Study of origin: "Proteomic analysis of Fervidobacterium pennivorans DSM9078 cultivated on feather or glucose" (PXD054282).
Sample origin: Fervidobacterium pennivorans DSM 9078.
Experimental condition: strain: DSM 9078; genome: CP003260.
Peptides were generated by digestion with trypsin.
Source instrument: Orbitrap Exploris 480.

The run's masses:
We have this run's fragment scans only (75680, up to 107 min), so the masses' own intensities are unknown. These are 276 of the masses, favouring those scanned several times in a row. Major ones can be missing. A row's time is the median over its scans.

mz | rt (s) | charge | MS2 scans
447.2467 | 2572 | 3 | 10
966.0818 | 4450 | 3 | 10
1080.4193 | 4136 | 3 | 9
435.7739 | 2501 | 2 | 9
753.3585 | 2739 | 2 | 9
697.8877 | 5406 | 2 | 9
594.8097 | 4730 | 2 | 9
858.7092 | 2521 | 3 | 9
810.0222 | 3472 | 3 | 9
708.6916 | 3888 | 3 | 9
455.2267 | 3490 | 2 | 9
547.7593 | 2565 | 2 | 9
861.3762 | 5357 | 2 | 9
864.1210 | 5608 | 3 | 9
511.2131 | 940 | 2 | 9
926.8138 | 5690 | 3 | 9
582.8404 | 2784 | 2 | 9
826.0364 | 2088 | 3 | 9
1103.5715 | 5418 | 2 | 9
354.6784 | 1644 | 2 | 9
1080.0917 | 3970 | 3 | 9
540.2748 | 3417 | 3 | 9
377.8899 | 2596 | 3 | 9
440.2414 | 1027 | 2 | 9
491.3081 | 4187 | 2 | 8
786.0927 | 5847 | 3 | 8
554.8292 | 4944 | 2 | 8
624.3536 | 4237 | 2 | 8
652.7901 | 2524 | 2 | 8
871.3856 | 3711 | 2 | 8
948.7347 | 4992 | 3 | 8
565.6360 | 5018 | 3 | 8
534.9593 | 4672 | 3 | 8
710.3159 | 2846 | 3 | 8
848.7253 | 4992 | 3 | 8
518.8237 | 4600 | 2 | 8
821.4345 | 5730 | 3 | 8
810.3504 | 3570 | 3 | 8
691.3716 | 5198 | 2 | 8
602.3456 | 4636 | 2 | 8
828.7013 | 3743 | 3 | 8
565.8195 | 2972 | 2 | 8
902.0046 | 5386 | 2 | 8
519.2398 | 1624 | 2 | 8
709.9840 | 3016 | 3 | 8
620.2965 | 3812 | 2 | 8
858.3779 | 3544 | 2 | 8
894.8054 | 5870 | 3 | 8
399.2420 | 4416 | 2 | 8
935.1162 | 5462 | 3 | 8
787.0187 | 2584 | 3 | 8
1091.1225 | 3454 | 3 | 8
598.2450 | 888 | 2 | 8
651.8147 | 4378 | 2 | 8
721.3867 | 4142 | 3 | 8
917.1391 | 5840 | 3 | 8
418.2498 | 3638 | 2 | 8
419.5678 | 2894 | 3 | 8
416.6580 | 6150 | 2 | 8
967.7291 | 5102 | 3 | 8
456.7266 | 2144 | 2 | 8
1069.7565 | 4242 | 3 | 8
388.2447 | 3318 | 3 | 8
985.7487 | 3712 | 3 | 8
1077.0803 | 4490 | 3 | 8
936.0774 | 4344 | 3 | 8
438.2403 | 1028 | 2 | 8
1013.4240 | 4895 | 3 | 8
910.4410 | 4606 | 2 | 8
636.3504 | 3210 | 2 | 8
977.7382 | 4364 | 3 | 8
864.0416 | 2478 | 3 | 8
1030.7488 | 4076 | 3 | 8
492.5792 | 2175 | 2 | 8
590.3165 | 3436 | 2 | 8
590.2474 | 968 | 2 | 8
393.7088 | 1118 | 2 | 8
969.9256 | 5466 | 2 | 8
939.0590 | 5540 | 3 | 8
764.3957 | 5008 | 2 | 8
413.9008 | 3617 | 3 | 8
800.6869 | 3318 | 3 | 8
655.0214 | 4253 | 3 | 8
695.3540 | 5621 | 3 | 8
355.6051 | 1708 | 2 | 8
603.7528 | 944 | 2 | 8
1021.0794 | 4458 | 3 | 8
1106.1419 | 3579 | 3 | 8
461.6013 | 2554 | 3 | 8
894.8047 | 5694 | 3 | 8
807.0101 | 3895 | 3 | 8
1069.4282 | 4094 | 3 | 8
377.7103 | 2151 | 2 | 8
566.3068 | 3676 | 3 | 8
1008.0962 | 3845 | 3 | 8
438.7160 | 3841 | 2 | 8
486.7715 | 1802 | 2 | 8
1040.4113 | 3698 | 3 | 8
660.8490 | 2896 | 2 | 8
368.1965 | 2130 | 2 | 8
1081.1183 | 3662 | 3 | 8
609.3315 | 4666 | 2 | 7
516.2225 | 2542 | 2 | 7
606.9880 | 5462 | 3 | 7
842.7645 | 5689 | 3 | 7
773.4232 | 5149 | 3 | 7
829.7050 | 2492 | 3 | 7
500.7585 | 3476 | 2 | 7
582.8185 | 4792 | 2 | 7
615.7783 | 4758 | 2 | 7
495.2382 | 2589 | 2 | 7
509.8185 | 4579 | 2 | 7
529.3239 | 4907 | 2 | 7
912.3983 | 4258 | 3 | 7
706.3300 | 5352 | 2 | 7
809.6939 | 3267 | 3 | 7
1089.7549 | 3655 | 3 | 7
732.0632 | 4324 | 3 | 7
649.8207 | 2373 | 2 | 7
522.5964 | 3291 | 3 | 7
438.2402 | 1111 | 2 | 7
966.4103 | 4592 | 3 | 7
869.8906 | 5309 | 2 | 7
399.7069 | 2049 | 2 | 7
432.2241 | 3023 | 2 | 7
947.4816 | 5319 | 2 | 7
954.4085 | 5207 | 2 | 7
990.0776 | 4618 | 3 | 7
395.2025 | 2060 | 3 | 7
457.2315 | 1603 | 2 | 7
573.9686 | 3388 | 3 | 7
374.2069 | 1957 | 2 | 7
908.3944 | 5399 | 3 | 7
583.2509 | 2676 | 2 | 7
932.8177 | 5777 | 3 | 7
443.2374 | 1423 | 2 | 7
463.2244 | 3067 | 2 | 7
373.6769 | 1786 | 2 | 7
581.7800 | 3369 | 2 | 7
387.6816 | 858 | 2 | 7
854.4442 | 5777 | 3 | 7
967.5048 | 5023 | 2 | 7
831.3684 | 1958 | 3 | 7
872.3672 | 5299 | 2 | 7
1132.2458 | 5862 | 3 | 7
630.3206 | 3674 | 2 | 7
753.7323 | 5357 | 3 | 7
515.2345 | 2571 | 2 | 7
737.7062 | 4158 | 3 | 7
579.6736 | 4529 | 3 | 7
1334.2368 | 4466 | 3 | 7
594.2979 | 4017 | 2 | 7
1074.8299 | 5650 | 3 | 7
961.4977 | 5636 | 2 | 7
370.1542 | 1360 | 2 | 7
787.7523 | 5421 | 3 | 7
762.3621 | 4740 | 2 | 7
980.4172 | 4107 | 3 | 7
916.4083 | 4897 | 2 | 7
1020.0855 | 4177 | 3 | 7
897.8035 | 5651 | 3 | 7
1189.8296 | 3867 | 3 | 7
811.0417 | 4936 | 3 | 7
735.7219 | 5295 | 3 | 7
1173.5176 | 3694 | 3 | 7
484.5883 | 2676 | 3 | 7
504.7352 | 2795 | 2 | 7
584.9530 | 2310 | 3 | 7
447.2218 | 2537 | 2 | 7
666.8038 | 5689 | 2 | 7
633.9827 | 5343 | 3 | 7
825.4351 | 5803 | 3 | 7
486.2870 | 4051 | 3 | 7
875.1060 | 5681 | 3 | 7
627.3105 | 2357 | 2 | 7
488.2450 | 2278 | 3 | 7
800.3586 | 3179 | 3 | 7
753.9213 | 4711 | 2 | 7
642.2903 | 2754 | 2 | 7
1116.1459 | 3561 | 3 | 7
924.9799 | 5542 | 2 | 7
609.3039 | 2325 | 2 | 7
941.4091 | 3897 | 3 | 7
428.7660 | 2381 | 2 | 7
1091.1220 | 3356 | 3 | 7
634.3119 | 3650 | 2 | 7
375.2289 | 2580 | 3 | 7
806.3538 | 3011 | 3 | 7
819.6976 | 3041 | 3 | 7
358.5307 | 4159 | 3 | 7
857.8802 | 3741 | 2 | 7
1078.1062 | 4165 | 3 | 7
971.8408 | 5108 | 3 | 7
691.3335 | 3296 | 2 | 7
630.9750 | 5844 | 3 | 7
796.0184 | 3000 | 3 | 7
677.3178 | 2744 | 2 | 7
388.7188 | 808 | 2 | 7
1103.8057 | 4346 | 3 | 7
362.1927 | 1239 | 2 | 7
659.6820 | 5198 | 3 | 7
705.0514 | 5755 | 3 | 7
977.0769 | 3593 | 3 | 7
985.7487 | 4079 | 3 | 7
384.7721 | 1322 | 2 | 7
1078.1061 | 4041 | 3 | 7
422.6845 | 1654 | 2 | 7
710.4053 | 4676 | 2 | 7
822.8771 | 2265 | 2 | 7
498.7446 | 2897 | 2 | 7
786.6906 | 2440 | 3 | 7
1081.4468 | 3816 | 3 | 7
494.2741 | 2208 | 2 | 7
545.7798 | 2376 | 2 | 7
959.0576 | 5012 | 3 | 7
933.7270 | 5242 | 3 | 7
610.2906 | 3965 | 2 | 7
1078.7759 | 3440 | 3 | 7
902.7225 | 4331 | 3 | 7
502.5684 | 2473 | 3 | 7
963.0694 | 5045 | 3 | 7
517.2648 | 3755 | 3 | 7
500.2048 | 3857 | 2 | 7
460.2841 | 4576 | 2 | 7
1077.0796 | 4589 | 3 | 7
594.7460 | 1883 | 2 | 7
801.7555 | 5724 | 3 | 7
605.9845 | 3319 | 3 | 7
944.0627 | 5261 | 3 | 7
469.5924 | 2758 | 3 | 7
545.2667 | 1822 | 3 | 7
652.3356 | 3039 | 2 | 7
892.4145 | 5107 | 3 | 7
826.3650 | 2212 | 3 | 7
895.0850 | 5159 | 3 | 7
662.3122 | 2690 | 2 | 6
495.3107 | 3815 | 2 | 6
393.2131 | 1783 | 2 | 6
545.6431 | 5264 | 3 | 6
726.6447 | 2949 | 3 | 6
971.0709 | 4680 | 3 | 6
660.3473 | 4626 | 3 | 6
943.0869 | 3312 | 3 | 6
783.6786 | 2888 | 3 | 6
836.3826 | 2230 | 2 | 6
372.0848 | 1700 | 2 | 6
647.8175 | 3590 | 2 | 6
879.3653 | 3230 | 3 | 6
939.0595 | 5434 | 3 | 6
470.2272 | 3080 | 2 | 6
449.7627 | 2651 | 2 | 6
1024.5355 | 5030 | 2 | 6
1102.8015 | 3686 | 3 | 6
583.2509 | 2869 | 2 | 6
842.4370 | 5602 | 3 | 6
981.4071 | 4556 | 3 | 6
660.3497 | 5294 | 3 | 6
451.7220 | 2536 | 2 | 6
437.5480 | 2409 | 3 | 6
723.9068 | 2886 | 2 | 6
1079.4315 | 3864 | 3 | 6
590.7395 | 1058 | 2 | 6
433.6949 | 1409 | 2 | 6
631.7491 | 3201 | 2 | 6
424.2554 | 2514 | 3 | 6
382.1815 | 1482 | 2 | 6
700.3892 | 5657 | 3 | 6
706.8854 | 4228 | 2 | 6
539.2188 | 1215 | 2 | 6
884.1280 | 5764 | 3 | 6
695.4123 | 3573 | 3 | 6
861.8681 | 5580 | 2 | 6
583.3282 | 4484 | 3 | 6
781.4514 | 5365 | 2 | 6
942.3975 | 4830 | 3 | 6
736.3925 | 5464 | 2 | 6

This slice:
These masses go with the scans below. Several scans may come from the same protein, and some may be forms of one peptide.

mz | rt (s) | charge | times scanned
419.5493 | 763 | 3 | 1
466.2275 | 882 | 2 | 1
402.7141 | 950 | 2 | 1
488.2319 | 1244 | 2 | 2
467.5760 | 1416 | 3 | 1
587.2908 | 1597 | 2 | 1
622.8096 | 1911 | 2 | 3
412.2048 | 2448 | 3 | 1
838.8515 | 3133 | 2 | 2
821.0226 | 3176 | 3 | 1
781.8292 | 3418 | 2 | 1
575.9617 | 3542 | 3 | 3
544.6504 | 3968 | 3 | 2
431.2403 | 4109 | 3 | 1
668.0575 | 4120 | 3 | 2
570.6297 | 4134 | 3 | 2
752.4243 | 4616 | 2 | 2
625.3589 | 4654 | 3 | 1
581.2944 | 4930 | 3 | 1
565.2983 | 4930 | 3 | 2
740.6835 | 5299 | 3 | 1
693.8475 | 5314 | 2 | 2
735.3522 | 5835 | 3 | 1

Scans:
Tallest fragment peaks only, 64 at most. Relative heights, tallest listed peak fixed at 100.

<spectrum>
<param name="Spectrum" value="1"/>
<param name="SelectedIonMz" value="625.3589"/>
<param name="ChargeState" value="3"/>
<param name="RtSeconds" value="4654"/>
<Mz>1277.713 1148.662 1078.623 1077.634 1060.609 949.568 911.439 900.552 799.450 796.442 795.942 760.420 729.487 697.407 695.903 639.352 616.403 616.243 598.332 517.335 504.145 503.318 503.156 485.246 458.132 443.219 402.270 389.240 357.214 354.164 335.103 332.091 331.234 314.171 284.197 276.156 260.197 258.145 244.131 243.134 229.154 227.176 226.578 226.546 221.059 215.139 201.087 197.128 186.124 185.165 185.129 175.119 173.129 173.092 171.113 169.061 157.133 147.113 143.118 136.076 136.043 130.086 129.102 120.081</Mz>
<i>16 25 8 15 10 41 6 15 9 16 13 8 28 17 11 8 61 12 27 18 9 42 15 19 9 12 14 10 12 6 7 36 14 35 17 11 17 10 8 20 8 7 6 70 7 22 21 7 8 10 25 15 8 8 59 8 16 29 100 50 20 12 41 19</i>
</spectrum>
Peaks accounted for: 147.11 = y1+ +K, 276.16 = y2+ +E, 389.24 = y3+ +I, 517.34 = y4+ +K, 616.40 = y5+ +V, 729.49 = y6+ +L, 949.57 = y8+ +GY, 1077.63 = y9+ +Q, 1148.66 = y10+ +A, 1277.71 = y11+ +E, 639.35 = y11++, 695.90 = y12++ +L, 760.42 = y13++ +E, 795.94 = y14++ +A, 171.11 = b2+ +AV, 284.20 = b3+ +I, 129.10 = y1-H2O+, 130.09 = y1-NH3+, 258.15 = y2-H2O+, 1060.61 = y9-NH3+, 143.12 = a2+, 157.13 = int. IA-CO, 173.09 = int. AE-CO, 185.13 = int. IA, 201.09 = int. AE, 215.14 = int. EL-CO, 243.13 = int. EL, 314.17 = int. IAE, 136.08 = imm(Y), 796.44 = y14++ isotope
Candidate: AVIAELEAQGYLVKIEK, confident, 99%

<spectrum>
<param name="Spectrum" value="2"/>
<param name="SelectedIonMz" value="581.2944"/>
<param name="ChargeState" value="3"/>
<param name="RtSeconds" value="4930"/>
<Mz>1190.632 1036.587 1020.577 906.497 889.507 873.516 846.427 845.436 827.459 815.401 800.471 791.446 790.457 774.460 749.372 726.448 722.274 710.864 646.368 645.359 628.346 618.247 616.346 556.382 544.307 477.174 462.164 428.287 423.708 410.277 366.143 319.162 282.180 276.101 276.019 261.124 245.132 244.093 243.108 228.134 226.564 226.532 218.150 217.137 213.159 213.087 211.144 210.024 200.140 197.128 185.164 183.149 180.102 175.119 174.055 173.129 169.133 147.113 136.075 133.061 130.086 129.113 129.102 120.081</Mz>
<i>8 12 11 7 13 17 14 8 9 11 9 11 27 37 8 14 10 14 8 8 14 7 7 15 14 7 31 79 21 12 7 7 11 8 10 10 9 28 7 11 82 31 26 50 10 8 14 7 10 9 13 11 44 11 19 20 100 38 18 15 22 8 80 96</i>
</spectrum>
Peaks accounted for: 147.11 = y1+ +K, 218.15 = y2+ +A, 428.29 = y4+ +PL, 556.38 = y5+ +K, 790.46 = y7+ +SM(+15.99), 1036.59 = y9+ +FV, 749.37 = y12++ +DQW(+31.99), 245.13 = b2+ +LM, 129.10 = y1-H2O+, 130.09 = y1-NH3+, 200.14 = y2-H2O+, 410.28 = y4-H2O+, 726.45 = y7-CH4SO+, 217.14 = a2+, 282.18 = int. PLA, 462.16 = int. DQW(+31.99), 120.08 = imm(F)
Candidate: LMDQW(+31.99)FVSM(+15.99)KPLAK, leaning, 80%; or LM(+15.99)DQW(+31.99)FVSMKPLAK, doubtful, 10%
These differ only in where the modification sits.

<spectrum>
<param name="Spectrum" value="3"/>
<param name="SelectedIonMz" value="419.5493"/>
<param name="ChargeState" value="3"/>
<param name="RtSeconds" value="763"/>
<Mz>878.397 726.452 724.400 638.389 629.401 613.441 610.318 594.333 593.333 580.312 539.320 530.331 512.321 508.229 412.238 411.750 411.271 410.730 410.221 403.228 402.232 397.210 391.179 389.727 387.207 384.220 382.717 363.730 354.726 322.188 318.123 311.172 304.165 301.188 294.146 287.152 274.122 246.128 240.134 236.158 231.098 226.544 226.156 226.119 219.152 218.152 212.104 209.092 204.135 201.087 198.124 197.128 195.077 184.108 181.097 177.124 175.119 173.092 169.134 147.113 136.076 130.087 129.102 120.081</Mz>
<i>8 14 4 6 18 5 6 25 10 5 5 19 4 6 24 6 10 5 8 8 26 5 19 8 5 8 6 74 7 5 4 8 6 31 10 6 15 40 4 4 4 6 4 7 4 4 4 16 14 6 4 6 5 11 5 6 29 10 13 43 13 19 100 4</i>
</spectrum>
Peaks accounted for: 175.12 = y1+ +R, 878.40 = y7+, 508.23 = y8++ +H, 136.08 = imm(Y)
Candidate: IKHSVGHC(+57.02)YR, fairly confident, 90%

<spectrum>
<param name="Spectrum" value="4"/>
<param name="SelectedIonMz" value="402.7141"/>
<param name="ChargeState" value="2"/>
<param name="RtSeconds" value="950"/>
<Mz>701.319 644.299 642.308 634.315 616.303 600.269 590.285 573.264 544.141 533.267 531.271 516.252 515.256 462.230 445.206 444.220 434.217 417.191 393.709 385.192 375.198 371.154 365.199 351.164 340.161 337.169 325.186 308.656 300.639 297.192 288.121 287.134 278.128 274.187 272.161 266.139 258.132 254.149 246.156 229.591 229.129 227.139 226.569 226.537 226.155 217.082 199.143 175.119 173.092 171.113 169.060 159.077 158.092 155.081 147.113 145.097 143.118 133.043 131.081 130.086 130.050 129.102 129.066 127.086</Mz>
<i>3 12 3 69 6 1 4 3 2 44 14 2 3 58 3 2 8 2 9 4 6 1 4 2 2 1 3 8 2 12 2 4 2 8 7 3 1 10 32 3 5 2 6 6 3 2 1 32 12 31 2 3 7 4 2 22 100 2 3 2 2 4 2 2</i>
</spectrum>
Peaks accounted for: 175.12 = y1+ +R, 246.16 = y2+ +A, 375.20 = y3+ +E, 462.23 = y4+ +S, 533.27 = y5+ +A, 634.32 = y6+ +T, 171.11 = b2+ +GL, 272.16 = b3+ +T, 158.09 = y1-NH3+, 229.13 = y2-NH3+, 444.22 = y4-H2O+, 445.21 = y4-NH3+, 515.26 = y5-H2O+, 258.13 = y5-H2O++, 616.30 = y6-H2O+, 308.66 = y6-H2O++, 365.20 = y7-H2O++, 254.15 = b3-H2O+, 325.19 = b4-H2O+, 143.12 = a2+, 393.71 = precursor-H2O++, 131.08 = int. AS-CO, 145.10 = int. TA-CO, 155.08 = int. TA-H2O, 159.08 = int. AS, 173.09 = int. TA, 217.08 = int. SE, 288.12 = int. ASE
Candidate: GLTASEAR, confident, 99%

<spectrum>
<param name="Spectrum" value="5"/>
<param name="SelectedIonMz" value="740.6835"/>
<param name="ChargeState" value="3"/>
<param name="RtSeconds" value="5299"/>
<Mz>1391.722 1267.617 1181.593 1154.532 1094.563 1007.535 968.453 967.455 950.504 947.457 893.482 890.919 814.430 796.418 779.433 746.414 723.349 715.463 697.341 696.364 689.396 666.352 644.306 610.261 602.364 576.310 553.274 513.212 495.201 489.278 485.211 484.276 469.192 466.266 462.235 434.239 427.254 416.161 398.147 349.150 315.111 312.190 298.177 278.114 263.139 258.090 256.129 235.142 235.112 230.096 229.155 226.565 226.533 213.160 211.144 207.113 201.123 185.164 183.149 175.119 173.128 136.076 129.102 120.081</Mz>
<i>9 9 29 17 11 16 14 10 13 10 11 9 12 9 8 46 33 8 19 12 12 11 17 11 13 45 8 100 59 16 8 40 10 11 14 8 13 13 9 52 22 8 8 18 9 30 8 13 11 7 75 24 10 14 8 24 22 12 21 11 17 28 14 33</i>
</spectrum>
Peaks accounted for: 175.12 = y1+ +R, 553.27 = y8++, 263.14 = b2+ +VY, 968.45 = b7-H2O+, 235.14 = a2+, 136.08 = imm(Y)
Candidate: VYLNWM(+15.99)YEIRDWC(+57.02)ISR, tentative, 60%

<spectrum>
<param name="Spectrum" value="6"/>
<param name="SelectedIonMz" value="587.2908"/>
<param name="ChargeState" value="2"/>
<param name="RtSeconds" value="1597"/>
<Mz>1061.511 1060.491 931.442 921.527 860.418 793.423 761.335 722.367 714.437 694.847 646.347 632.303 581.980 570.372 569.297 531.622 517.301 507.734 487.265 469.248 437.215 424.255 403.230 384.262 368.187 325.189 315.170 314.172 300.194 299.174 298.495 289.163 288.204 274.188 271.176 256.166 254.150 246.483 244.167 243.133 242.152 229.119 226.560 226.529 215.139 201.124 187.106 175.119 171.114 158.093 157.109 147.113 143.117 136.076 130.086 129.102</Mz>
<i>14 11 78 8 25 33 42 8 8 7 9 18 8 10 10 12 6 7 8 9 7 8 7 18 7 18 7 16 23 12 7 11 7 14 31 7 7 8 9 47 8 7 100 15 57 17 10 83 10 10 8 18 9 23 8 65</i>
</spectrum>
Peaks accounted for: 175.12 = y1+ +R, 274.19 = y2+ +V, 403.23 = y3+ +E, 632.30 = y5+ +ND, 761.34 = y6+ +E, 860.42 = y7+ +V, 931.44 = y8+ +A, 1060.49 = y9+ +E, 243.13 = b2+ +IE, 314.17 = b3+ +A, 157.11 = y1-H2O+, 158.09 = y1-NH3+, 215.14 = a2+
Candidate: IEAVENDEVR, confident, 99%

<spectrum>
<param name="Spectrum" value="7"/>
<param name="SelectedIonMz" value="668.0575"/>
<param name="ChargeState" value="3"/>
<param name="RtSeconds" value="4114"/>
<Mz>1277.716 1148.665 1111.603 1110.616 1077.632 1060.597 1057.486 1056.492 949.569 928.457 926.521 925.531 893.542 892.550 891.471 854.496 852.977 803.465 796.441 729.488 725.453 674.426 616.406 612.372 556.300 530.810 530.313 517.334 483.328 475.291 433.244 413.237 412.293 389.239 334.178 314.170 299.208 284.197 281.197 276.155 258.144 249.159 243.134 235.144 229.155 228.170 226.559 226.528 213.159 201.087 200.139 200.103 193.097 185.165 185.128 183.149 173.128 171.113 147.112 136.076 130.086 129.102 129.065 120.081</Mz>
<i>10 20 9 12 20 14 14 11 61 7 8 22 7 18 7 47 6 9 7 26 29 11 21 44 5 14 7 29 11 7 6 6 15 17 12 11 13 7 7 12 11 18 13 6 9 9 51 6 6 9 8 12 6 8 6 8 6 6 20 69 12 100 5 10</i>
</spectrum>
Against scan 1, the neutral mass is about 128.10 Da heavier. Shared peaks include that scan's y3+, y4+, y5+, y6+, y8+, y9+, y10+ and y11+. Moved by the same mass: scan 1's b2+ to 299.21 (b3+ here), b3+ to 412.29 (b4+ here).
Peaks accounted for: 147.11 = y1+ +K, 276.16 = y2+ +E, 389.24 = y3+ +I, 517.33 = y4+ +K, 616.41 = y5+ +V, 729.49 = y6+ +L, 892.55 = y7+ +Y, 949.57 = y8+ +G, 475.29 = y8++, 1077.63 = y9+ +Q, 1148.67 = y10+ +A, 1277.72 = y11+ +E, 200.14 = b2+ +KA, 299.21 = b3+ +V, 412.29 = b4+ +I, 483.33 = b5+ +A, 612.37 = b6+ +E, 725.45 = b7+ +L, 854.50 = b8+ +E, 925.53 = b9+ +A, 1110.62 = b11+ +QG, 129.10 = y1-H2O+, 130.09 = y1-NH3+, 258.14 = y2-H2O+, 1060.60 = y9-NH3+, 530.31 = y9-H2O++, 530.81 = y9-NH3++, 281.20 = b3-H2O+, 171.11 = int. AV, 185.13 = int. IA, 185.17 = int. VI-CO, 200.10 = int. AQ, 201.09 = int. AE, 213.16 = int. VI, 228.17 = int. VK, 243.13 = int. EL, 284.20 = int. AVI, 314.17 = int. IAE, 334.18 = int. GYL, 413.24 = int. VIAE, 433.24 = int. GYLV, 136.08 = imm(Y)
Candidate: KAVIAELEAQGYLVKIEK, confident, 99%

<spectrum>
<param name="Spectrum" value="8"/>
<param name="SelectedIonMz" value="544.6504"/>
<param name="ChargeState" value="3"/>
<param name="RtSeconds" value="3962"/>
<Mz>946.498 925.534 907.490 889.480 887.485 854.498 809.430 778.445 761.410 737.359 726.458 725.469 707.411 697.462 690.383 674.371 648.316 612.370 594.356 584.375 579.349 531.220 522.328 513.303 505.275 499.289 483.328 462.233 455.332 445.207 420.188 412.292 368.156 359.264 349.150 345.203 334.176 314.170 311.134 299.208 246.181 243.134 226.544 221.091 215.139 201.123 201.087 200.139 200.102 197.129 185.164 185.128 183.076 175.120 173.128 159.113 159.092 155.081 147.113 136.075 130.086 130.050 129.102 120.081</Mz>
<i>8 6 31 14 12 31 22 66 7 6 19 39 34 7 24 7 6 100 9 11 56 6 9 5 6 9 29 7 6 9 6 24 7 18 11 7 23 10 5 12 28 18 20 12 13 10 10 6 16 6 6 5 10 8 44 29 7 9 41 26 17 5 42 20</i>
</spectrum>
Against scan 7, this peptide measures about 370.22 Da lighter. Shared peaks include scan 7's b2+, b3+, b4+, b5+, b6+, b8+, b9+ and y1+. Moved by the same mass: that scan's y5+ to 246.18 (y2+ here), y6+ to 359.26 (y3+ here), y7+ to 522.33 (y4+ here), y8+ to 579.35 (y5+ here), y9+ to 707.41 (y6+ here).
Peaks accounted for: 147.11 = y1+ +K, 246.18 = y2+ +V, 359.26 = y3+ +L, 522.33 = y4+ +Y, 579.35 = y5+ +G, 707.41 = y6+ +Q, 778.45 = y7+ +A, 907.49 = y8+ +E, 200.14 = b2+ +KA, 299.21 = b3+ +V, 412.29 = b4+ +I, 483.33 = b5+ +A, 612.37 = b6+ +E, 854.50 = b8+ +LE, 925.53 = b9+ +A, 129.10 = y1-H2O+, 130.09 = y1-NH3+, 690.38 = y6-NH3+, 889.48 = y8-H2O+, 594.36 = b6-H2O+, 455.33 = a5+, 584.38 = a6+, 183.08 = int. AE-H2O, 185.13 = int. IA, 200.10 = int. AQ, 201.09 = int. AE, 215.14 = int. EL-CO, 221.09 = int. GY, 243.13 = int. EL, 314.17 = int. IAE, 334.18 = int. GYL, 349.15 = int. QGY, 420.19 = int. AQGY, 462.23 = int. QGYL, 136.08 = imm(Y)
Candidate: KAVIAELEAQGYLVK, confident, 99%

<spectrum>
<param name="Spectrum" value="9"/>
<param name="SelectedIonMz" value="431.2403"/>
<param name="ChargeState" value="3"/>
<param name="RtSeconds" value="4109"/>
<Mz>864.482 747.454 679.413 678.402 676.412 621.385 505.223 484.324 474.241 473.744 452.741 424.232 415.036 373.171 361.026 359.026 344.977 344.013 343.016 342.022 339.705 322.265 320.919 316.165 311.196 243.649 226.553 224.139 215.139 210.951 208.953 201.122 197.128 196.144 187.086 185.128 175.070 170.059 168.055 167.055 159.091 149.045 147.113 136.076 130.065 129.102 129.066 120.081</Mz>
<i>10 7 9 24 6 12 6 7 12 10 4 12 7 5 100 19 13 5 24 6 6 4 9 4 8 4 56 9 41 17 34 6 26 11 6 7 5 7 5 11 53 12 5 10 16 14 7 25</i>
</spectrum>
Peaks accounted for: 215.14 = y2+ +PV, 484.32 = y4+ +RI, 621.39 = y5+ +H, 311.20 = y5++, 678.40 = y6+ +G, 339.71 = y6++, 864.48 = y7+ +W, 197.13 = y2-H2O+, 424.23 = y7-NH3++, 224.14 = b2-H2O+, 473.74 = b7-H2O++, 474.24 = b7-NH3++, 159.09 = imm(W)
Candidate: QLWWGHRIPV, confident, 99%

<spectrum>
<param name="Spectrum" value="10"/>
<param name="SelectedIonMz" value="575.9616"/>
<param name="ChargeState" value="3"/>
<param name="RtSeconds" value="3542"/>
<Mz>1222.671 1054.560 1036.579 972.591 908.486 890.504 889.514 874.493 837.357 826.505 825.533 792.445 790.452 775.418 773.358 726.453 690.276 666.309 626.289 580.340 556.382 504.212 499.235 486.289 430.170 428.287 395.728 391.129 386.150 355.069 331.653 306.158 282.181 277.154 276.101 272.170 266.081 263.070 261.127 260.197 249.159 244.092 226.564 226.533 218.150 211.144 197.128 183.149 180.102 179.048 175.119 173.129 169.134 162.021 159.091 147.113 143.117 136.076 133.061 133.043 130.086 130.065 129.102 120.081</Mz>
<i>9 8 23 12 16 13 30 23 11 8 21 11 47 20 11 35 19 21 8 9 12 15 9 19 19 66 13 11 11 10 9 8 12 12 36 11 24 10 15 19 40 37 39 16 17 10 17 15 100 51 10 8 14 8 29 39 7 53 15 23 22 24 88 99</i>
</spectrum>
Peaks accounted for: 147.11 = y1+ +K, 218.15 = y2+ +A, 428.29 = y4+ +PL, 556.38 = y5+ +K, 790.45 = y7+ +SM(+15.99), 395.73 = y7++, 889.51 = y8+ +V, 1036.58 = y9+ +F, 1222.67 = y10+ +W, 261.13 = b2+ +LM(+15.99), 504.21 = b4+ +DQ, 837.36 = b6+ +WF, 129.10 = y1-H2O+, 130.09 = y1-NH3+, 726.45 = y7-CH4SO+, 972.59 = y9-CH4SO+, 197.13 = b2-CH4SO+, 626.29 = b5-CH4SO+, 773.36 = b6-CH4SO+, 282.18 = int. PLA, 391.13 = int. M(+15.99)DQ, 430.17 = int. DQW, 120.08 = imm(F), 159.09 = imm(W)
Candidate: LM(+15.99)DQWFVSM(+15.99)KPLAK, confident, 99%

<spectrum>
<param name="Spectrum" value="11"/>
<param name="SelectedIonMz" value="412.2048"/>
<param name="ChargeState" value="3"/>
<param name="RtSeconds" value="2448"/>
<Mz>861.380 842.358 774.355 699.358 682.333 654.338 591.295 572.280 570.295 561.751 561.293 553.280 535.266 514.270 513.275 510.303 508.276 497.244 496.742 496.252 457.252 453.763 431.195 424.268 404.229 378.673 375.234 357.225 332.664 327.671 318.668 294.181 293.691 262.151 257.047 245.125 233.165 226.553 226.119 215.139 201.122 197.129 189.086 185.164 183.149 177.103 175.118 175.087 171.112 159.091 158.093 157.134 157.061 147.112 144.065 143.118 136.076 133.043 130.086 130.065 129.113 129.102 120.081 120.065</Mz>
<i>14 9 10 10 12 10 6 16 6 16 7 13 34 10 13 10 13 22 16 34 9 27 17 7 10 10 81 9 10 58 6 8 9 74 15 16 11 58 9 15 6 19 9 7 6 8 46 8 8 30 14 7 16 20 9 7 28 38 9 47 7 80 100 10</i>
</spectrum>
Peaks accounted for: 175.12 = y1+ +R, 262.15 = y2+ +S, 375.23 = y3+ +I, 535.27 = y4+ +C(+57.02), 496.74 = y7++ +RDW, 553.28 = y8++ +I, 514.27 = b4+, 158.09 = y1-NH3+, 245.13 = y2-NH3+, 357.23 = y3-H2O+, 496.25 = b4-H2O+, 497.24 = b4-NH3+, 682.33 = b5-H2O+, 842.36 = b6-H2O+, 215.14 = a2+, 129.11 = imm(R), 133.04 = imm(C(cam)), 159.09 = imm(W)
Candidate: EIRDWC(+57.02)ISR, confident, 99%

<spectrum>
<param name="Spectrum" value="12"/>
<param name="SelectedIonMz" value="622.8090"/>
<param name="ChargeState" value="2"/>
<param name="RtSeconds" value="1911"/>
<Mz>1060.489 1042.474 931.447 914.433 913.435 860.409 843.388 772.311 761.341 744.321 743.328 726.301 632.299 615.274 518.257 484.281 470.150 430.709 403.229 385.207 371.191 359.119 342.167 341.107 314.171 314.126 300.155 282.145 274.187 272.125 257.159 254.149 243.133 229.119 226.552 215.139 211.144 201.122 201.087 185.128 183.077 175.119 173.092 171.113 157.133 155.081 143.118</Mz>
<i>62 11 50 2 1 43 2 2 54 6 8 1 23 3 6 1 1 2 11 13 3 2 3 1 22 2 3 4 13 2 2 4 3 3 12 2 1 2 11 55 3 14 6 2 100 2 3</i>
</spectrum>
Compared with scan 6, this peptide measures about 71.04 Da heavier. Shared peaks include scan 6's y1+, y2+, y3+, y5+, y6+, y7+, y8+ and y9+. Moved by the same mass: scan 6's b2+ to 314.17 (b3+ here), b3+ to 385.21 (b4+ here).
Peaks accounted for: 175.12 = y1+ +R, 274.19 = y2+ +V, 403.23 = y3+ +E, 518.26 = y4+ +D, 632.30 = y5+ +N, 761.34 = y6+ +E, 860.41 = y7+ +V, 430.71 = y7++, 931.45 = y8+ +A, 1060.49 = y9+ +E, 185.13 = b2+ +AI, 314.17 = b3+ +E, 385.21 = b4+ +A, 257.16 = y2-NH3+, 615.27 = y5-NH3+, 743.33 = y6-H2O+, 744.32 = y6-NH3+, 843.39 = y7-NH3+, 913.44 = y8-H2O+, 1042.47 = y9-H2O+, 157.13 = a2+, 143.12 = int. AV-CO, 171.11 = int. AV, 173.09 = int. EA-CO, 183.08 = int. EA-H2O, 201.09 = int. EA, 201.12 = int. VE-CO, 215.14 = int. IE-CO, 229.12 = int. VE, 243.13 = int. IE, 282.15 = int. EAV-H2O, 300.16 = int. EAV, 341.11 = int. END-H2O, 359.12 = int. END
Candidate: AIEAVENDEVR, confident, 99%

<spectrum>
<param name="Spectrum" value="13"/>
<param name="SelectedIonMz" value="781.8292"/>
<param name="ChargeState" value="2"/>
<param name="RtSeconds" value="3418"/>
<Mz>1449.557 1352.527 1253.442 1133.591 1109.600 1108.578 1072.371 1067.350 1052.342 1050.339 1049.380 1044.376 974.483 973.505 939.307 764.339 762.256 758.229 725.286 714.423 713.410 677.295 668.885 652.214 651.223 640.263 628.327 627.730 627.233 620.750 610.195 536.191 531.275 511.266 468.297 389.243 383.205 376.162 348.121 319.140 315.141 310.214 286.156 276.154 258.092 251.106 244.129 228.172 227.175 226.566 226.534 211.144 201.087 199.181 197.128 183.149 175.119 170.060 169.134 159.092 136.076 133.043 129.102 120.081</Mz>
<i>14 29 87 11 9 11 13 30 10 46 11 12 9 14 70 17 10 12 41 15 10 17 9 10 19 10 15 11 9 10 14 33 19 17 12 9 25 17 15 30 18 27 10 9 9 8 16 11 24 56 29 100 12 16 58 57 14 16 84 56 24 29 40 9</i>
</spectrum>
Peaks accounted for: 319.14 = y2+ +HY, 376.16 = y3+ +G, 536.19 = y4+ +C(+57.02), 651.22 = y5+ +D, 939.31 = y7+ +C(+57.02)Q, 1067.35 = y8+ +Q, 1253.44 = y9+ +W, 627.23 = y9++, 1352.53 = y10+ +V, 1449.56 = y11+ +P, 725.29 = y11++, 211.14 = b2+ +IP, 310.21 = b3+ +V, 762.26 = y6-NH3+, 1050.34 = y8-NH3+, 183.15 = a2+, 169.13 = int. PV-CO, 197.13 = int. PV, 286.16 = int. VW, 383.21 = int. PVW, 511.27 = int. PVWQ, 133.04 = imm(C(cam)), 136.08 = imm(Y), 159.09 = imm(W), 627.73 = y9++ isotope
Candidate: IPVWQC(+57.02)QDC(+57.02)GHY, confident, 99%

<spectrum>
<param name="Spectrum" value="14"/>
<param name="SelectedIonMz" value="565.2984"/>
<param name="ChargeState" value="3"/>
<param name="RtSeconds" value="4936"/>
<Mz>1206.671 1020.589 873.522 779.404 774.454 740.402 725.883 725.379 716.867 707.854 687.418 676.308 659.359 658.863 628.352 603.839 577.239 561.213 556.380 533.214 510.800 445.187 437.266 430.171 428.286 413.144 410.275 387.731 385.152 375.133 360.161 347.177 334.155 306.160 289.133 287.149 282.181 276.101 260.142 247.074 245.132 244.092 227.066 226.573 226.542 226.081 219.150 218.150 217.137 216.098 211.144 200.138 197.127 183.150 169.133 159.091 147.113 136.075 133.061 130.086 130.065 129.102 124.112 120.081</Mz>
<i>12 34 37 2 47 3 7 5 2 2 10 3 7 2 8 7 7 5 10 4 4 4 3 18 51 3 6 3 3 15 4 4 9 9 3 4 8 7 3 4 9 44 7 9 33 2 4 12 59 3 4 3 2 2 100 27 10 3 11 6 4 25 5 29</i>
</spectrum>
Compared with scan 10, this peptide measures about 31.99 Da lighter. The peaks in common include scan 10's y1+, y2+, y4+ and y5+.
Peaks accounted for: 147.11 = y1+ +K, 218.15 = y2+ +A, 428.29 = y4+ +PL, 556.38 = y5+ +K, 687.42 = y6+ +M, 774.45 = y7+ +S, 387.73 = y7++, 873.52 = y8+ +V, 437.27 = y8++, 1020.59 = y9+ +F, 510.80 = y9++, 1206.67 = y10+ +W, 603.84 = y10++, 725.38 = y12++ +DQ, 245.13 = b2+ +LM, 360.16 = b3+ +D, 129.10 = y1-H2O+, 130.09 = y1-NH3+, 200.14 = y2-H2O+, 410.28 = y4-H2O+, 658.86 = y11-H2O++, 659.36 = y11-NH3++, 716.87 = y12-NH3++, 217.14 = a2+, 183.15 = int. PL-CO, 211.14 = int. PL, 216.10 = int. DQ-CO, 244.09 = int. DQ, 247.07 = int. MD, 260.14 = int. MK, 282.18 = int. PLA, 306.16 = int. WF-CO, 334.16 = int. WF, 347.18 = int. SMK, 375.13 = int. MDQ, 430.17 = int. DQW, 561.21 = int. MDQW, 577.24 = int. DQWF, 120.08 = imm(F), 159.09 = imm(W), 725.88 = y12++ isotope
Candidate: LMDQWFVSMKPLAK, confident, 99%

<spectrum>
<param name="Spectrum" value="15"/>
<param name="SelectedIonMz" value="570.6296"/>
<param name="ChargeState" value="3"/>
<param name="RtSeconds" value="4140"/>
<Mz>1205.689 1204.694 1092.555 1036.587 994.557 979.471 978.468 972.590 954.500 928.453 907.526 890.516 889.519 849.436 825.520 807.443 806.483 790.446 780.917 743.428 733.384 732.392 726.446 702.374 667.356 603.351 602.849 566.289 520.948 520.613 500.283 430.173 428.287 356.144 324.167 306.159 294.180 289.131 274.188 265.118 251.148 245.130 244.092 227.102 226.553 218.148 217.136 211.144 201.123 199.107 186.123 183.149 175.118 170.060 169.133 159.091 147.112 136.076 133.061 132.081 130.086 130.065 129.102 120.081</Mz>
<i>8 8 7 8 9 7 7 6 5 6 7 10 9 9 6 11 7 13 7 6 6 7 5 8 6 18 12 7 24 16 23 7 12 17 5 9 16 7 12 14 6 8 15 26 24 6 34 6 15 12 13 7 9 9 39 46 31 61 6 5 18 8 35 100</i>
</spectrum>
Against scan 10, the neutral mass is about 16.00 Da lighter. The peaks in common include that scan's y1+, y2+, y4+, y7+, y8+ and y9+. Moved by the same mass: scan 10's b2+ to 245.13.
Peaks accounted for: 147.11 = y1+ +K, 218.15 = y2+ +A, 428.29 = y4+ +PL, 790.45 = y7+ +SM(+15.99)K, 889.52 = y8+ +V, 1036.59 = y9+ +F, 733.38 = y12++ +DQW, 245.13 = b2+ +LM, 129.10 = y1-H2O+, 130.09 = y1-NH3+, 201.12 = y2-NH3+, 726.45 = y7-CH4SO+, 825.52 = y8-CH4SO+, 972.59 = y9-CH4SO+, 667.36 = y11-NH3++, 217.14 = a2+, 430.17 = int. DQW, 120.08 = imm(F), 159.09 = imm(W), 890.52 = y8+ isotope
Candidate: LMDQWFVSM(+15.99)KPLAK, confident, 99%

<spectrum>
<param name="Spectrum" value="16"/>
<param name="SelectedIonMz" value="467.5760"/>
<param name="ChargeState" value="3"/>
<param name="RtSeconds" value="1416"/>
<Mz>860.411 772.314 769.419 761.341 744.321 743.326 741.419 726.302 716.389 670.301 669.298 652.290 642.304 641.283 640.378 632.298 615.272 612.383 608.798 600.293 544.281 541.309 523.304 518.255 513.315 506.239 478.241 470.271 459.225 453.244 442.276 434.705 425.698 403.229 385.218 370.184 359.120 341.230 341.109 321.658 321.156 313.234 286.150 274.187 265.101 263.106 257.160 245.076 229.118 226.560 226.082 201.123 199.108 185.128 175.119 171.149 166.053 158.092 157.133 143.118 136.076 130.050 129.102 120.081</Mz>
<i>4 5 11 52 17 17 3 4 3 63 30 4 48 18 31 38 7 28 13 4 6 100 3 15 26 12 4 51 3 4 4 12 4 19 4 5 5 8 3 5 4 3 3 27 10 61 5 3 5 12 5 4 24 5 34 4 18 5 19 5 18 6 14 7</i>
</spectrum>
Relative to scan 12, this peptide measures about 156.10 Da heavier. Shared peaks include scan 12's y1+, y2+, y3+, y4+, y5+, y6+ and y7+. Shifted by that mass: scan 12's b2+ to 341.23 (b3+ here), b3+ to 470.27 (b4+ here), b4+ to 541.31 (b5+ here).
Peaks accounted for: 175.12 = y1+ +R, 274.19 = y2+ +V, 403.23 = y3+ +E, 518.26 = y4+ +D, 632.30 = y5+ +N, 761.34 = y6+ +E, 860.41 = y7+ +V, 341.23 = b3+ +RAI, 470.27 = b4+ +E, 541.31 = b5+ +A, 640.38 = b6+ +V, 769.42 = b7+ +E, 158.09 = y1-NH3+, 257.16 = y2-NH3+, 385.22 = y3-H2O+, 615.27 = y5-NH3+, 743.33 = y6-H2O+, 744.32 = y6-NH3+, 453.24 = b4-NH3+, 313.23 = a3+, 442.28 = a4+, 513.32 = a5+, 612.38 = a6+, 157.13 = int. AI-CO, 185.13 = int. AI, 201.12 = int. VE-CO, 229.12 = int. VE, 245.08 = int. DE, 341.11 = int. END-H2O, 359.12 = int. END
Candidate: RAIEAVENDEVR, confident, 99%

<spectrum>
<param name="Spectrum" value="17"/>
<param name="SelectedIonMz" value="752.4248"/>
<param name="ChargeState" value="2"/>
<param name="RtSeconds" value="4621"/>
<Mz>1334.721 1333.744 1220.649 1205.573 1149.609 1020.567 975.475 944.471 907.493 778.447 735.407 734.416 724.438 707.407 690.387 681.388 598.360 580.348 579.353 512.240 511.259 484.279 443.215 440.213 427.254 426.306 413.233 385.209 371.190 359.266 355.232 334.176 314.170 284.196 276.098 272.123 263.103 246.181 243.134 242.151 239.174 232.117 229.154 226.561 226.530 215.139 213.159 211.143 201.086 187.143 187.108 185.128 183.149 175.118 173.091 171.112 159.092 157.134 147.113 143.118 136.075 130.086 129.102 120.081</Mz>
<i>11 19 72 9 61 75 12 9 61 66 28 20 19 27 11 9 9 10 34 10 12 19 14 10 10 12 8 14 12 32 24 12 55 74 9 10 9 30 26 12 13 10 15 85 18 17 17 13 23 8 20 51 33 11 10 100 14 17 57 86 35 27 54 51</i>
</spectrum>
Against scan 8, the neutral mass is about 128.09 Da lighter. Recurring here: that scan's y1+, y2+, y3+, y5+, y6+, y7+ and y8+. Moved by the same mass: scan 8's b3+ to 171.11 (b2+ here), b4+ to 284.20 (b3+ here), b5+ to 355.23 (b4+ here), b6+ to 484.28 (b5+ here).
Peaks accounted for: 147.11 = y1+ +K, 246.18 = y2+ +V, 359.27 = y3+ +L, 579.35 = y5+ +GY, 707.41 = y6+ +Q, 778.45 = y7+ +A, 907.49 = y8+ +E, 1020.57 = y9+ +L, 1149.61 = y10+ +E, 1220.65 = y11+ +A, 1333.74 = y12+ +I, 171.11 = b2+ +AV, 284.20 = b3+ +I, 355.23 = b4+ +A, 484.28 = b5+ +E, 129.10 = y1-H2O+, 130.09 = y1-NH3+, 229.15 = y2-NH3+, 690.39 = y6-NH3+, 143.12 = a2+, 157.13 = int. IA-CO, 173.09 = int. AE-CO, 185.13 = int. IA, 201.09 = int. AE, 213.16 = int. VI, 215.14 = int. EL-CO, 243.13 = int. EL, 314.17 = int. IAE, 334.18 = int. GYL, 427.25 = int. IAEL, 443.22 = int. AELE, 136.08 = imm(Y)
Candidate: AVIAELEAQGYLVK, confident, 99%

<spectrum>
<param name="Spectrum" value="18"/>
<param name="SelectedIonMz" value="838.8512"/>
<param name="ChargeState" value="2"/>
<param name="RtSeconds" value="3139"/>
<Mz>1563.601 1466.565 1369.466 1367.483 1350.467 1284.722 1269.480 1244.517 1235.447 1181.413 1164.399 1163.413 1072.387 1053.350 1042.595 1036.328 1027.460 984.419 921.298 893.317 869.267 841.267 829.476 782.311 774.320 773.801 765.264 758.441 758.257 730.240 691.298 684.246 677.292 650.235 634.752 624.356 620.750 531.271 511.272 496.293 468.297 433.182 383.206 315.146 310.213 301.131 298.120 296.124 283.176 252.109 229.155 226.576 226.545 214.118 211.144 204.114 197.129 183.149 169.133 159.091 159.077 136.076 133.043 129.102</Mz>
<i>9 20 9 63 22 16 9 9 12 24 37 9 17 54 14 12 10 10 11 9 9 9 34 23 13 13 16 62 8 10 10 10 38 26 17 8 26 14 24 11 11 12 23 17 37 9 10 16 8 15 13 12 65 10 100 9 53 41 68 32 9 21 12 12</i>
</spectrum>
Compared with scan 13, the neutral mass is about 114.04 Da heavier. Recurring here: that scan's b2+ and b3+. Shifted by that mass: scan 13's y2+ to 433.18 (y3+ here), y4+ to 650.24 (y5+ here), y5+ to 765.26 (y6+ here), y7+ to 1053.35 (y8+ here), y8+ to 1181.41 (y9+ here).
Peaks accounted for: 296.12 = y2+ +YN, 433.18 = y3+ +H, 650.24 = y5+ +C(+57.02)G, 765.26 = y6+ +D, 893.32 = y7+ +Q, 1053.35 = y8+ +C(+57.02), 1181.41 = y9+ +Q, 1367.48 = y10+ +W, 684.25 = y10++, 1466.57 = y11+ +V, 1563.60 = y12+ +P, 782.31 = y12++, 211.14 = b2+ +IP, 310.21 = b3+ +V, 496.29 = b4+ +W, 624.36 = b5+ +Q, 1027.46 = b8+ +C(+57.02)QD, 1244.52 = b10+ +C(+57.02)G, 691.30 = b11++ +H, 1036.33 = y8-NH3+, 1163.41 = y9-H2O+, 1164.40 = y9-NH3+, 1350.47 = y10-NH3+, 773.80 = y12-NH3++, 183.15 = a2+, 468.30 = a4+, 169.13 = int. PV-CO, 197.13 = int. PV, 301.13 = int. HY, 315.15 = int. WQ, 383.21 = int. PVW, 133.04 = imm(C(cam)), 136.08 = imm(Y), 159.09 = imm(W)
Candidate: IPVWQC(+57.02)QDC(+57.02)GHYN, confident, 99%

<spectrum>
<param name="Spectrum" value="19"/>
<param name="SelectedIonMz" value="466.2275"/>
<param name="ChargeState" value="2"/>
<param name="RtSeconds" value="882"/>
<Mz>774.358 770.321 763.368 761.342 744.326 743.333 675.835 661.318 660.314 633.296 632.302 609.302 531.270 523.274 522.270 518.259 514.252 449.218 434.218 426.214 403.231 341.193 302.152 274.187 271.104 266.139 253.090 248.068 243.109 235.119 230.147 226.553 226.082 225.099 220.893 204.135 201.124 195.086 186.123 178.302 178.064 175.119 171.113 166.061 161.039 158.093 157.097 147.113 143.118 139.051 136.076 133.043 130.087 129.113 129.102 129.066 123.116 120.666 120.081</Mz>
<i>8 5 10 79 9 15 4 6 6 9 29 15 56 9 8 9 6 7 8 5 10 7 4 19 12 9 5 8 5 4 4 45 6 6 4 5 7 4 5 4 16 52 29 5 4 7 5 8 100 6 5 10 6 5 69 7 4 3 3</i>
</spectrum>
Against scan 6, this peptide measures about 242.13 Da lighter. Shared peaks include scan 6's y1+, y2+, y3+, y5+ and y6+.
Peaks accounted for: 175.12 = y1+ +R, 274.19 = y2+ +V, 403.23 = y3+ +E, 518.26 = y4+ +D, 632.30 = y5+ +N, 761.34 = y6+ +E, 171.11 = b2+ +AV, 158.09 = y1-NH3+, 743.33 = y6-H2O+, 744.33 = y6-NH3+, 143.12 = a2+, 129.11 = imm(R)
Candidate: AVENDEVR, confident, 99%

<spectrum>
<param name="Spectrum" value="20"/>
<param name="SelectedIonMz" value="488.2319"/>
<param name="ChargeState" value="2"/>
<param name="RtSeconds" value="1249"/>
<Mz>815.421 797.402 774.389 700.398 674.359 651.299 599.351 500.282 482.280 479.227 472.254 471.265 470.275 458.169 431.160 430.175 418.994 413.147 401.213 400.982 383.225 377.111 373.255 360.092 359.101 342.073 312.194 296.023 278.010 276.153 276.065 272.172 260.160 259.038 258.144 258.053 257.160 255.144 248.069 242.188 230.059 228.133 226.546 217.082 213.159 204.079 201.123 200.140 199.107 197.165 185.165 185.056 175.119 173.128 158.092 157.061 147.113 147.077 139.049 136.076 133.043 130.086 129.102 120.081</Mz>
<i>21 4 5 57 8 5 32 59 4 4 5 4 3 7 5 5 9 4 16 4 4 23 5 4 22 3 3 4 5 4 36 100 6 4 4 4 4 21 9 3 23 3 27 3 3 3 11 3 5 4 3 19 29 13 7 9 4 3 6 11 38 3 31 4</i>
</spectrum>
Peaks accounted for: 175.12 = y1+ +R, 272.17 = y2+ +P, 401.21 = y3+ +E, 500.28 = y4+ +V, 599.35 = y5+ +V, 700.40 = y6+ +T, 815.42 = y7+ +D, 276.07 = b2+ +C(+57.02)D, 377.11 = b3+ +T, 158.09 = y1-NH3+, 255.14 = y2-NH3+, 258.05 = b2-H2O+, 359.10 = b3-H2O+, 458.17 = b4-H2O+, 133.04 = a1+, 248.07 = a2+, 479.23 = precursor-H2O++, 173.13 = int. TV-CO, 201.12 = int. TV, 217.08 = int. DT
Candidate: C(+57.02)DTVVEPR, confident, 99%

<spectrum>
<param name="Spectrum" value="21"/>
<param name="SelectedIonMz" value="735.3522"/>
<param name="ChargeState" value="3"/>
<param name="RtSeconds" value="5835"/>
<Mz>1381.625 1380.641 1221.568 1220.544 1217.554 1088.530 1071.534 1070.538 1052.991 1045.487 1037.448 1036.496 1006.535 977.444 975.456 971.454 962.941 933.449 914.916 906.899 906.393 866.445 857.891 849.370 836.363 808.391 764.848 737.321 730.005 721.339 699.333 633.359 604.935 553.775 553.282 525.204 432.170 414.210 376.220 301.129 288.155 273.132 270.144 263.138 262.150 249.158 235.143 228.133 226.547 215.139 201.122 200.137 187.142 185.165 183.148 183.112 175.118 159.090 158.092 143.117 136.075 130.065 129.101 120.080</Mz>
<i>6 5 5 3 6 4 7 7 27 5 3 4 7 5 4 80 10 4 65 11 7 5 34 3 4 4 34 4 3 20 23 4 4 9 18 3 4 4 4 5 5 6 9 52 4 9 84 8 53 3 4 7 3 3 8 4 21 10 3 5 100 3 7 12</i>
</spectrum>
Compared with scan 11, this peptide measures about 969.44 Da heavier. Recurring here: that scan's y1+, y2+ and y8++.
Peaks accounted for: 175.12 = y1+ +R, 262.15 = y2+ +S, 721.34 = y5+ +WC(+57.02)I, 836.36 = y6+ +D, 553.28 = y8++ +IR, 699.33 = y10++ +YE, 764.85 = y11++ +M, 857.89 = y12++ +W, 914.92 = y13++ +N, 971.45 = y14++ +L, 1052.99 = y15++ +Y, 263.14 = b2+ +VY, 376.22 = b3+ +L, 158.09 = y1-NH3+, 975.46 = y7-NH3+, 1088.53 = y8-NH3+, 1217.55 = y9-NH3+, 1380.64 = y10-NH3+, 849.37 = y12-NH3++, 906.39 = b13-H2O++, 906.90 = b13-NH3++, 962.94 = b14-H2O++, 235.14 = a2+, 183.11 = int. IS-H2O, 200.14 = int. LN-CO, 201.12 = int. IS, 228.13 = int. LN, 273.13 = int. NW-CO, 301.13 = int. NW, 414.21 = int. LNW, 432.17 = int. NWM, 136.08 = imm(Y), 159.09 = imm(W)
Candidate: VYLNWMYEIRDWC(+57.02)ISR, confident, 99%

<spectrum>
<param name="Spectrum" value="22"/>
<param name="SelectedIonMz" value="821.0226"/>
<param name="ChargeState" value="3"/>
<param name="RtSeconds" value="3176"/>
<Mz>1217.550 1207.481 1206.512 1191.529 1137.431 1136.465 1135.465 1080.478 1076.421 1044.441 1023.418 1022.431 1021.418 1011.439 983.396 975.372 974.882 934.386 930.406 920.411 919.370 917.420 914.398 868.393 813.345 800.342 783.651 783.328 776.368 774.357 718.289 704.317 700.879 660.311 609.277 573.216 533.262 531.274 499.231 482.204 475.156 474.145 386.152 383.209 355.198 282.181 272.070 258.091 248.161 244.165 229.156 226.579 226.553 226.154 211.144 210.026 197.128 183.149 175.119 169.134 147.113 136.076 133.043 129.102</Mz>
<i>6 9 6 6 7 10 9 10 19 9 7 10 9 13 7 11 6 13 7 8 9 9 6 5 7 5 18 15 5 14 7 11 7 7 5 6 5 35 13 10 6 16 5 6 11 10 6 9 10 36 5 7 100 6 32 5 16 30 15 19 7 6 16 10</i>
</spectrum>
Compared with scan 18, the neutral mass is about 784.36 Da heavier. Recurring here: that scan's b2+. Shifted by that mass, divided by the ion's charge: scan 18's y2+ to 1080.48 (y9+ here), y3+ to 1217.55 (y10+ here), y10++ to 1076.42 (y17++ here).
Peaks accounted for: 147.11 = y1+ +K, 244.17 = y2+ +P, 704.32 = y6+, 917.42 = y8+ +NV, 1080.48 = y9+ +Y, 1217.55 = y10+ +H, 609.28 = y10++, 919.37 = y15++, 983.40 = y16++ +Q, 1076.42 = y17++ +W, 783.33 = y19+++ +PV, 211.14 = b2+ +IP, 129.10 = y1-H2O+, 226.15 = y2-H2O+, 355.20 = y3-H2O+, 974.88 = y16-NH3++, 914.40 = b15-NH3++, 183.15 = a2+, 383.21 = int. PVW, 133.04 = imm(C(cam)), 136.08 = imm(Y)
Candidate: IPVWQC(+57.02)QDC(+57.02)GHYNVSEDEPK, confident, 99%

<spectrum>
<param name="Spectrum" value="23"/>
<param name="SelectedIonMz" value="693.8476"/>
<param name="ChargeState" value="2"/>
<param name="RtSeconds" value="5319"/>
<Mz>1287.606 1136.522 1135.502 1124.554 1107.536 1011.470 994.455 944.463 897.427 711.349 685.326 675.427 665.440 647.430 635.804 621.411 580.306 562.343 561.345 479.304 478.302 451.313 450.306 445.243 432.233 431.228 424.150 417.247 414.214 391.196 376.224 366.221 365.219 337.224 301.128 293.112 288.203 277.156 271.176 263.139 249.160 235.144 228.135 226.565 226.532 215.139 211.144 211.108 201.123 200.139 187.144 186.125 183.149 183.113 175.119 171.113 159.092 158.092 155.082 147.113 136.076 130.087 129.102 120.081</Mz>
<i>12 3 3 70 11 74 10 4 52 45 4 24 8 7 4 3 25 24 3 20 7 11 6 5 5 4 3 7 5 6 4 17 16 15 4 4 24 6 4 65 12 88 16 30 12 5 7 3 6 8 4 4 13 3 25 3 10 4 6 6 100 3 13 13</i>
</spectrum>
Against scan 21, the neutral mass is about 817.35 Da lighter. Shared peaks include that scan's b2+, b3+ and y1+.
Peaks accounted for: 175.12 = y1+ +R, 288.20 = y2+ +I, 417.25 = y3+ +E, 580.31 = y4+ +Y, 711.35 = y5+ +M, 897.43 = y6+ +W, 1011.47 = y7+ +N, 1124.55 = y8+ +L, 1287.61 = y9+ +Y, 263.14 = b2+ +VY, 376.22 = b3+ +L, 158.09 = y1-NH3+, 271.18 = y2-NH3+, 1107.54 = y8-NH3+, 635.80 = y9-NH3++, 235.14 = a2+, 685.33 = precursor-NH3++, 200.14 = int. LN-CO, 228.14 = int. LN, 249.16 = int. YL-CO, 277.16 = int. YL, 293.11 = int. YE, 301.13 = int. NW, 391.20 = int. YLN, 414.21 = int. LNW, 424.15 = int. MYE, 136.08 = imm(Y), 159.09 = imm(W)
Candidate: VYLNWMYEIR, confident, 99%

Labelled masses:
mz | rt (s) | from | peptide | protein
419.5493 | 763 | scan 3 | IKHSVGHC(+57.02)YR | valS
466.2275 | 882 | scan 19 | AVENDEVR | valS
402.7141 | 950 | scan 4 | GLTASEAR | valS
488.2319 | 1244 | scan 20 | C(+57.02)DTVVEPR | valS
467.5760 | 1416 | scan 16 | RAIEAVENDEVR | valS
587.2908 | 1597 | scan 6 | IEAVENDEVR | valS
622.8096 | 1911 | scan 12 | AIEAVENDEVR | valS
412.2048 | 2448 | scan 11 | EIRDWC(+57.02)ISR | valS
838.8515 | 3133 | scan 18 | IPVWQC(+57.02)QDC(+57.02)GHYN | valS
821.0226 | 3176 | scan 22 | IPVWQC(+57.02)QDC(+57.02)GHYNVSEDEPK | valS
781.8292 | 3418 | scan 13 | IPVWQC(+57.02)QDC(+57.02)GHY | valS
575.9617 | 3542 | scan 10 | LM(+15.99)DQWFVSM(+15.99)KPLAK | valS
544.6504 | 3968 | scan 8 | KAVIAELEAQGYLVK | valS
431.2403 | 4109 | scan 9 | QLWWGHRIPV | valS
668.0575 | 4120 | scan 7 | KAVIAELEAQGYLVKIEK | valS
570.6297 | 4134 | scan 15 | LMDQWFVSM(+15.99)KPLAK | valS
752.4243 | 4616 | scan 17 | AVIAELEAQGYLVK | valS
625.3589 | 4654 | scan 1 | AVIAELEAQGYLVKIEK | valS
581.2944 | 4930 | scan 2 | LMDQW(+31.99)FVSM(+15.99)KPLAK (site uncertain) | valS
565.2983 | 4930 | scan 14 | LMDQWFVSMKPLAK | valS
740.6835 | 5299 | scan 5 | VYLNWM(+15.99)YEIRDWC(+57.02)ISR (uncertain) | valS, if the peptide is right
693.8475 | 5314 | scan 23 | VYLNWMYEIR | valS
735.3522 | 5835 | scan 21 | VYLNWMYEIRDWC(+57.02)ISR | valS

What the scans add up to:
- Scans 1, 2, 3, 4, 6, 7, 8, 9, 10, 11, 12, 13, 14, 15, 16, 17, 18, 19, 20, 21, 22 and 23: 19 peptides of Valine--tRNA ligase (valS, H9UBI1). These scans cover residues 309-378 and 387-429 of its 867 residues. Scan 5 may belong here too.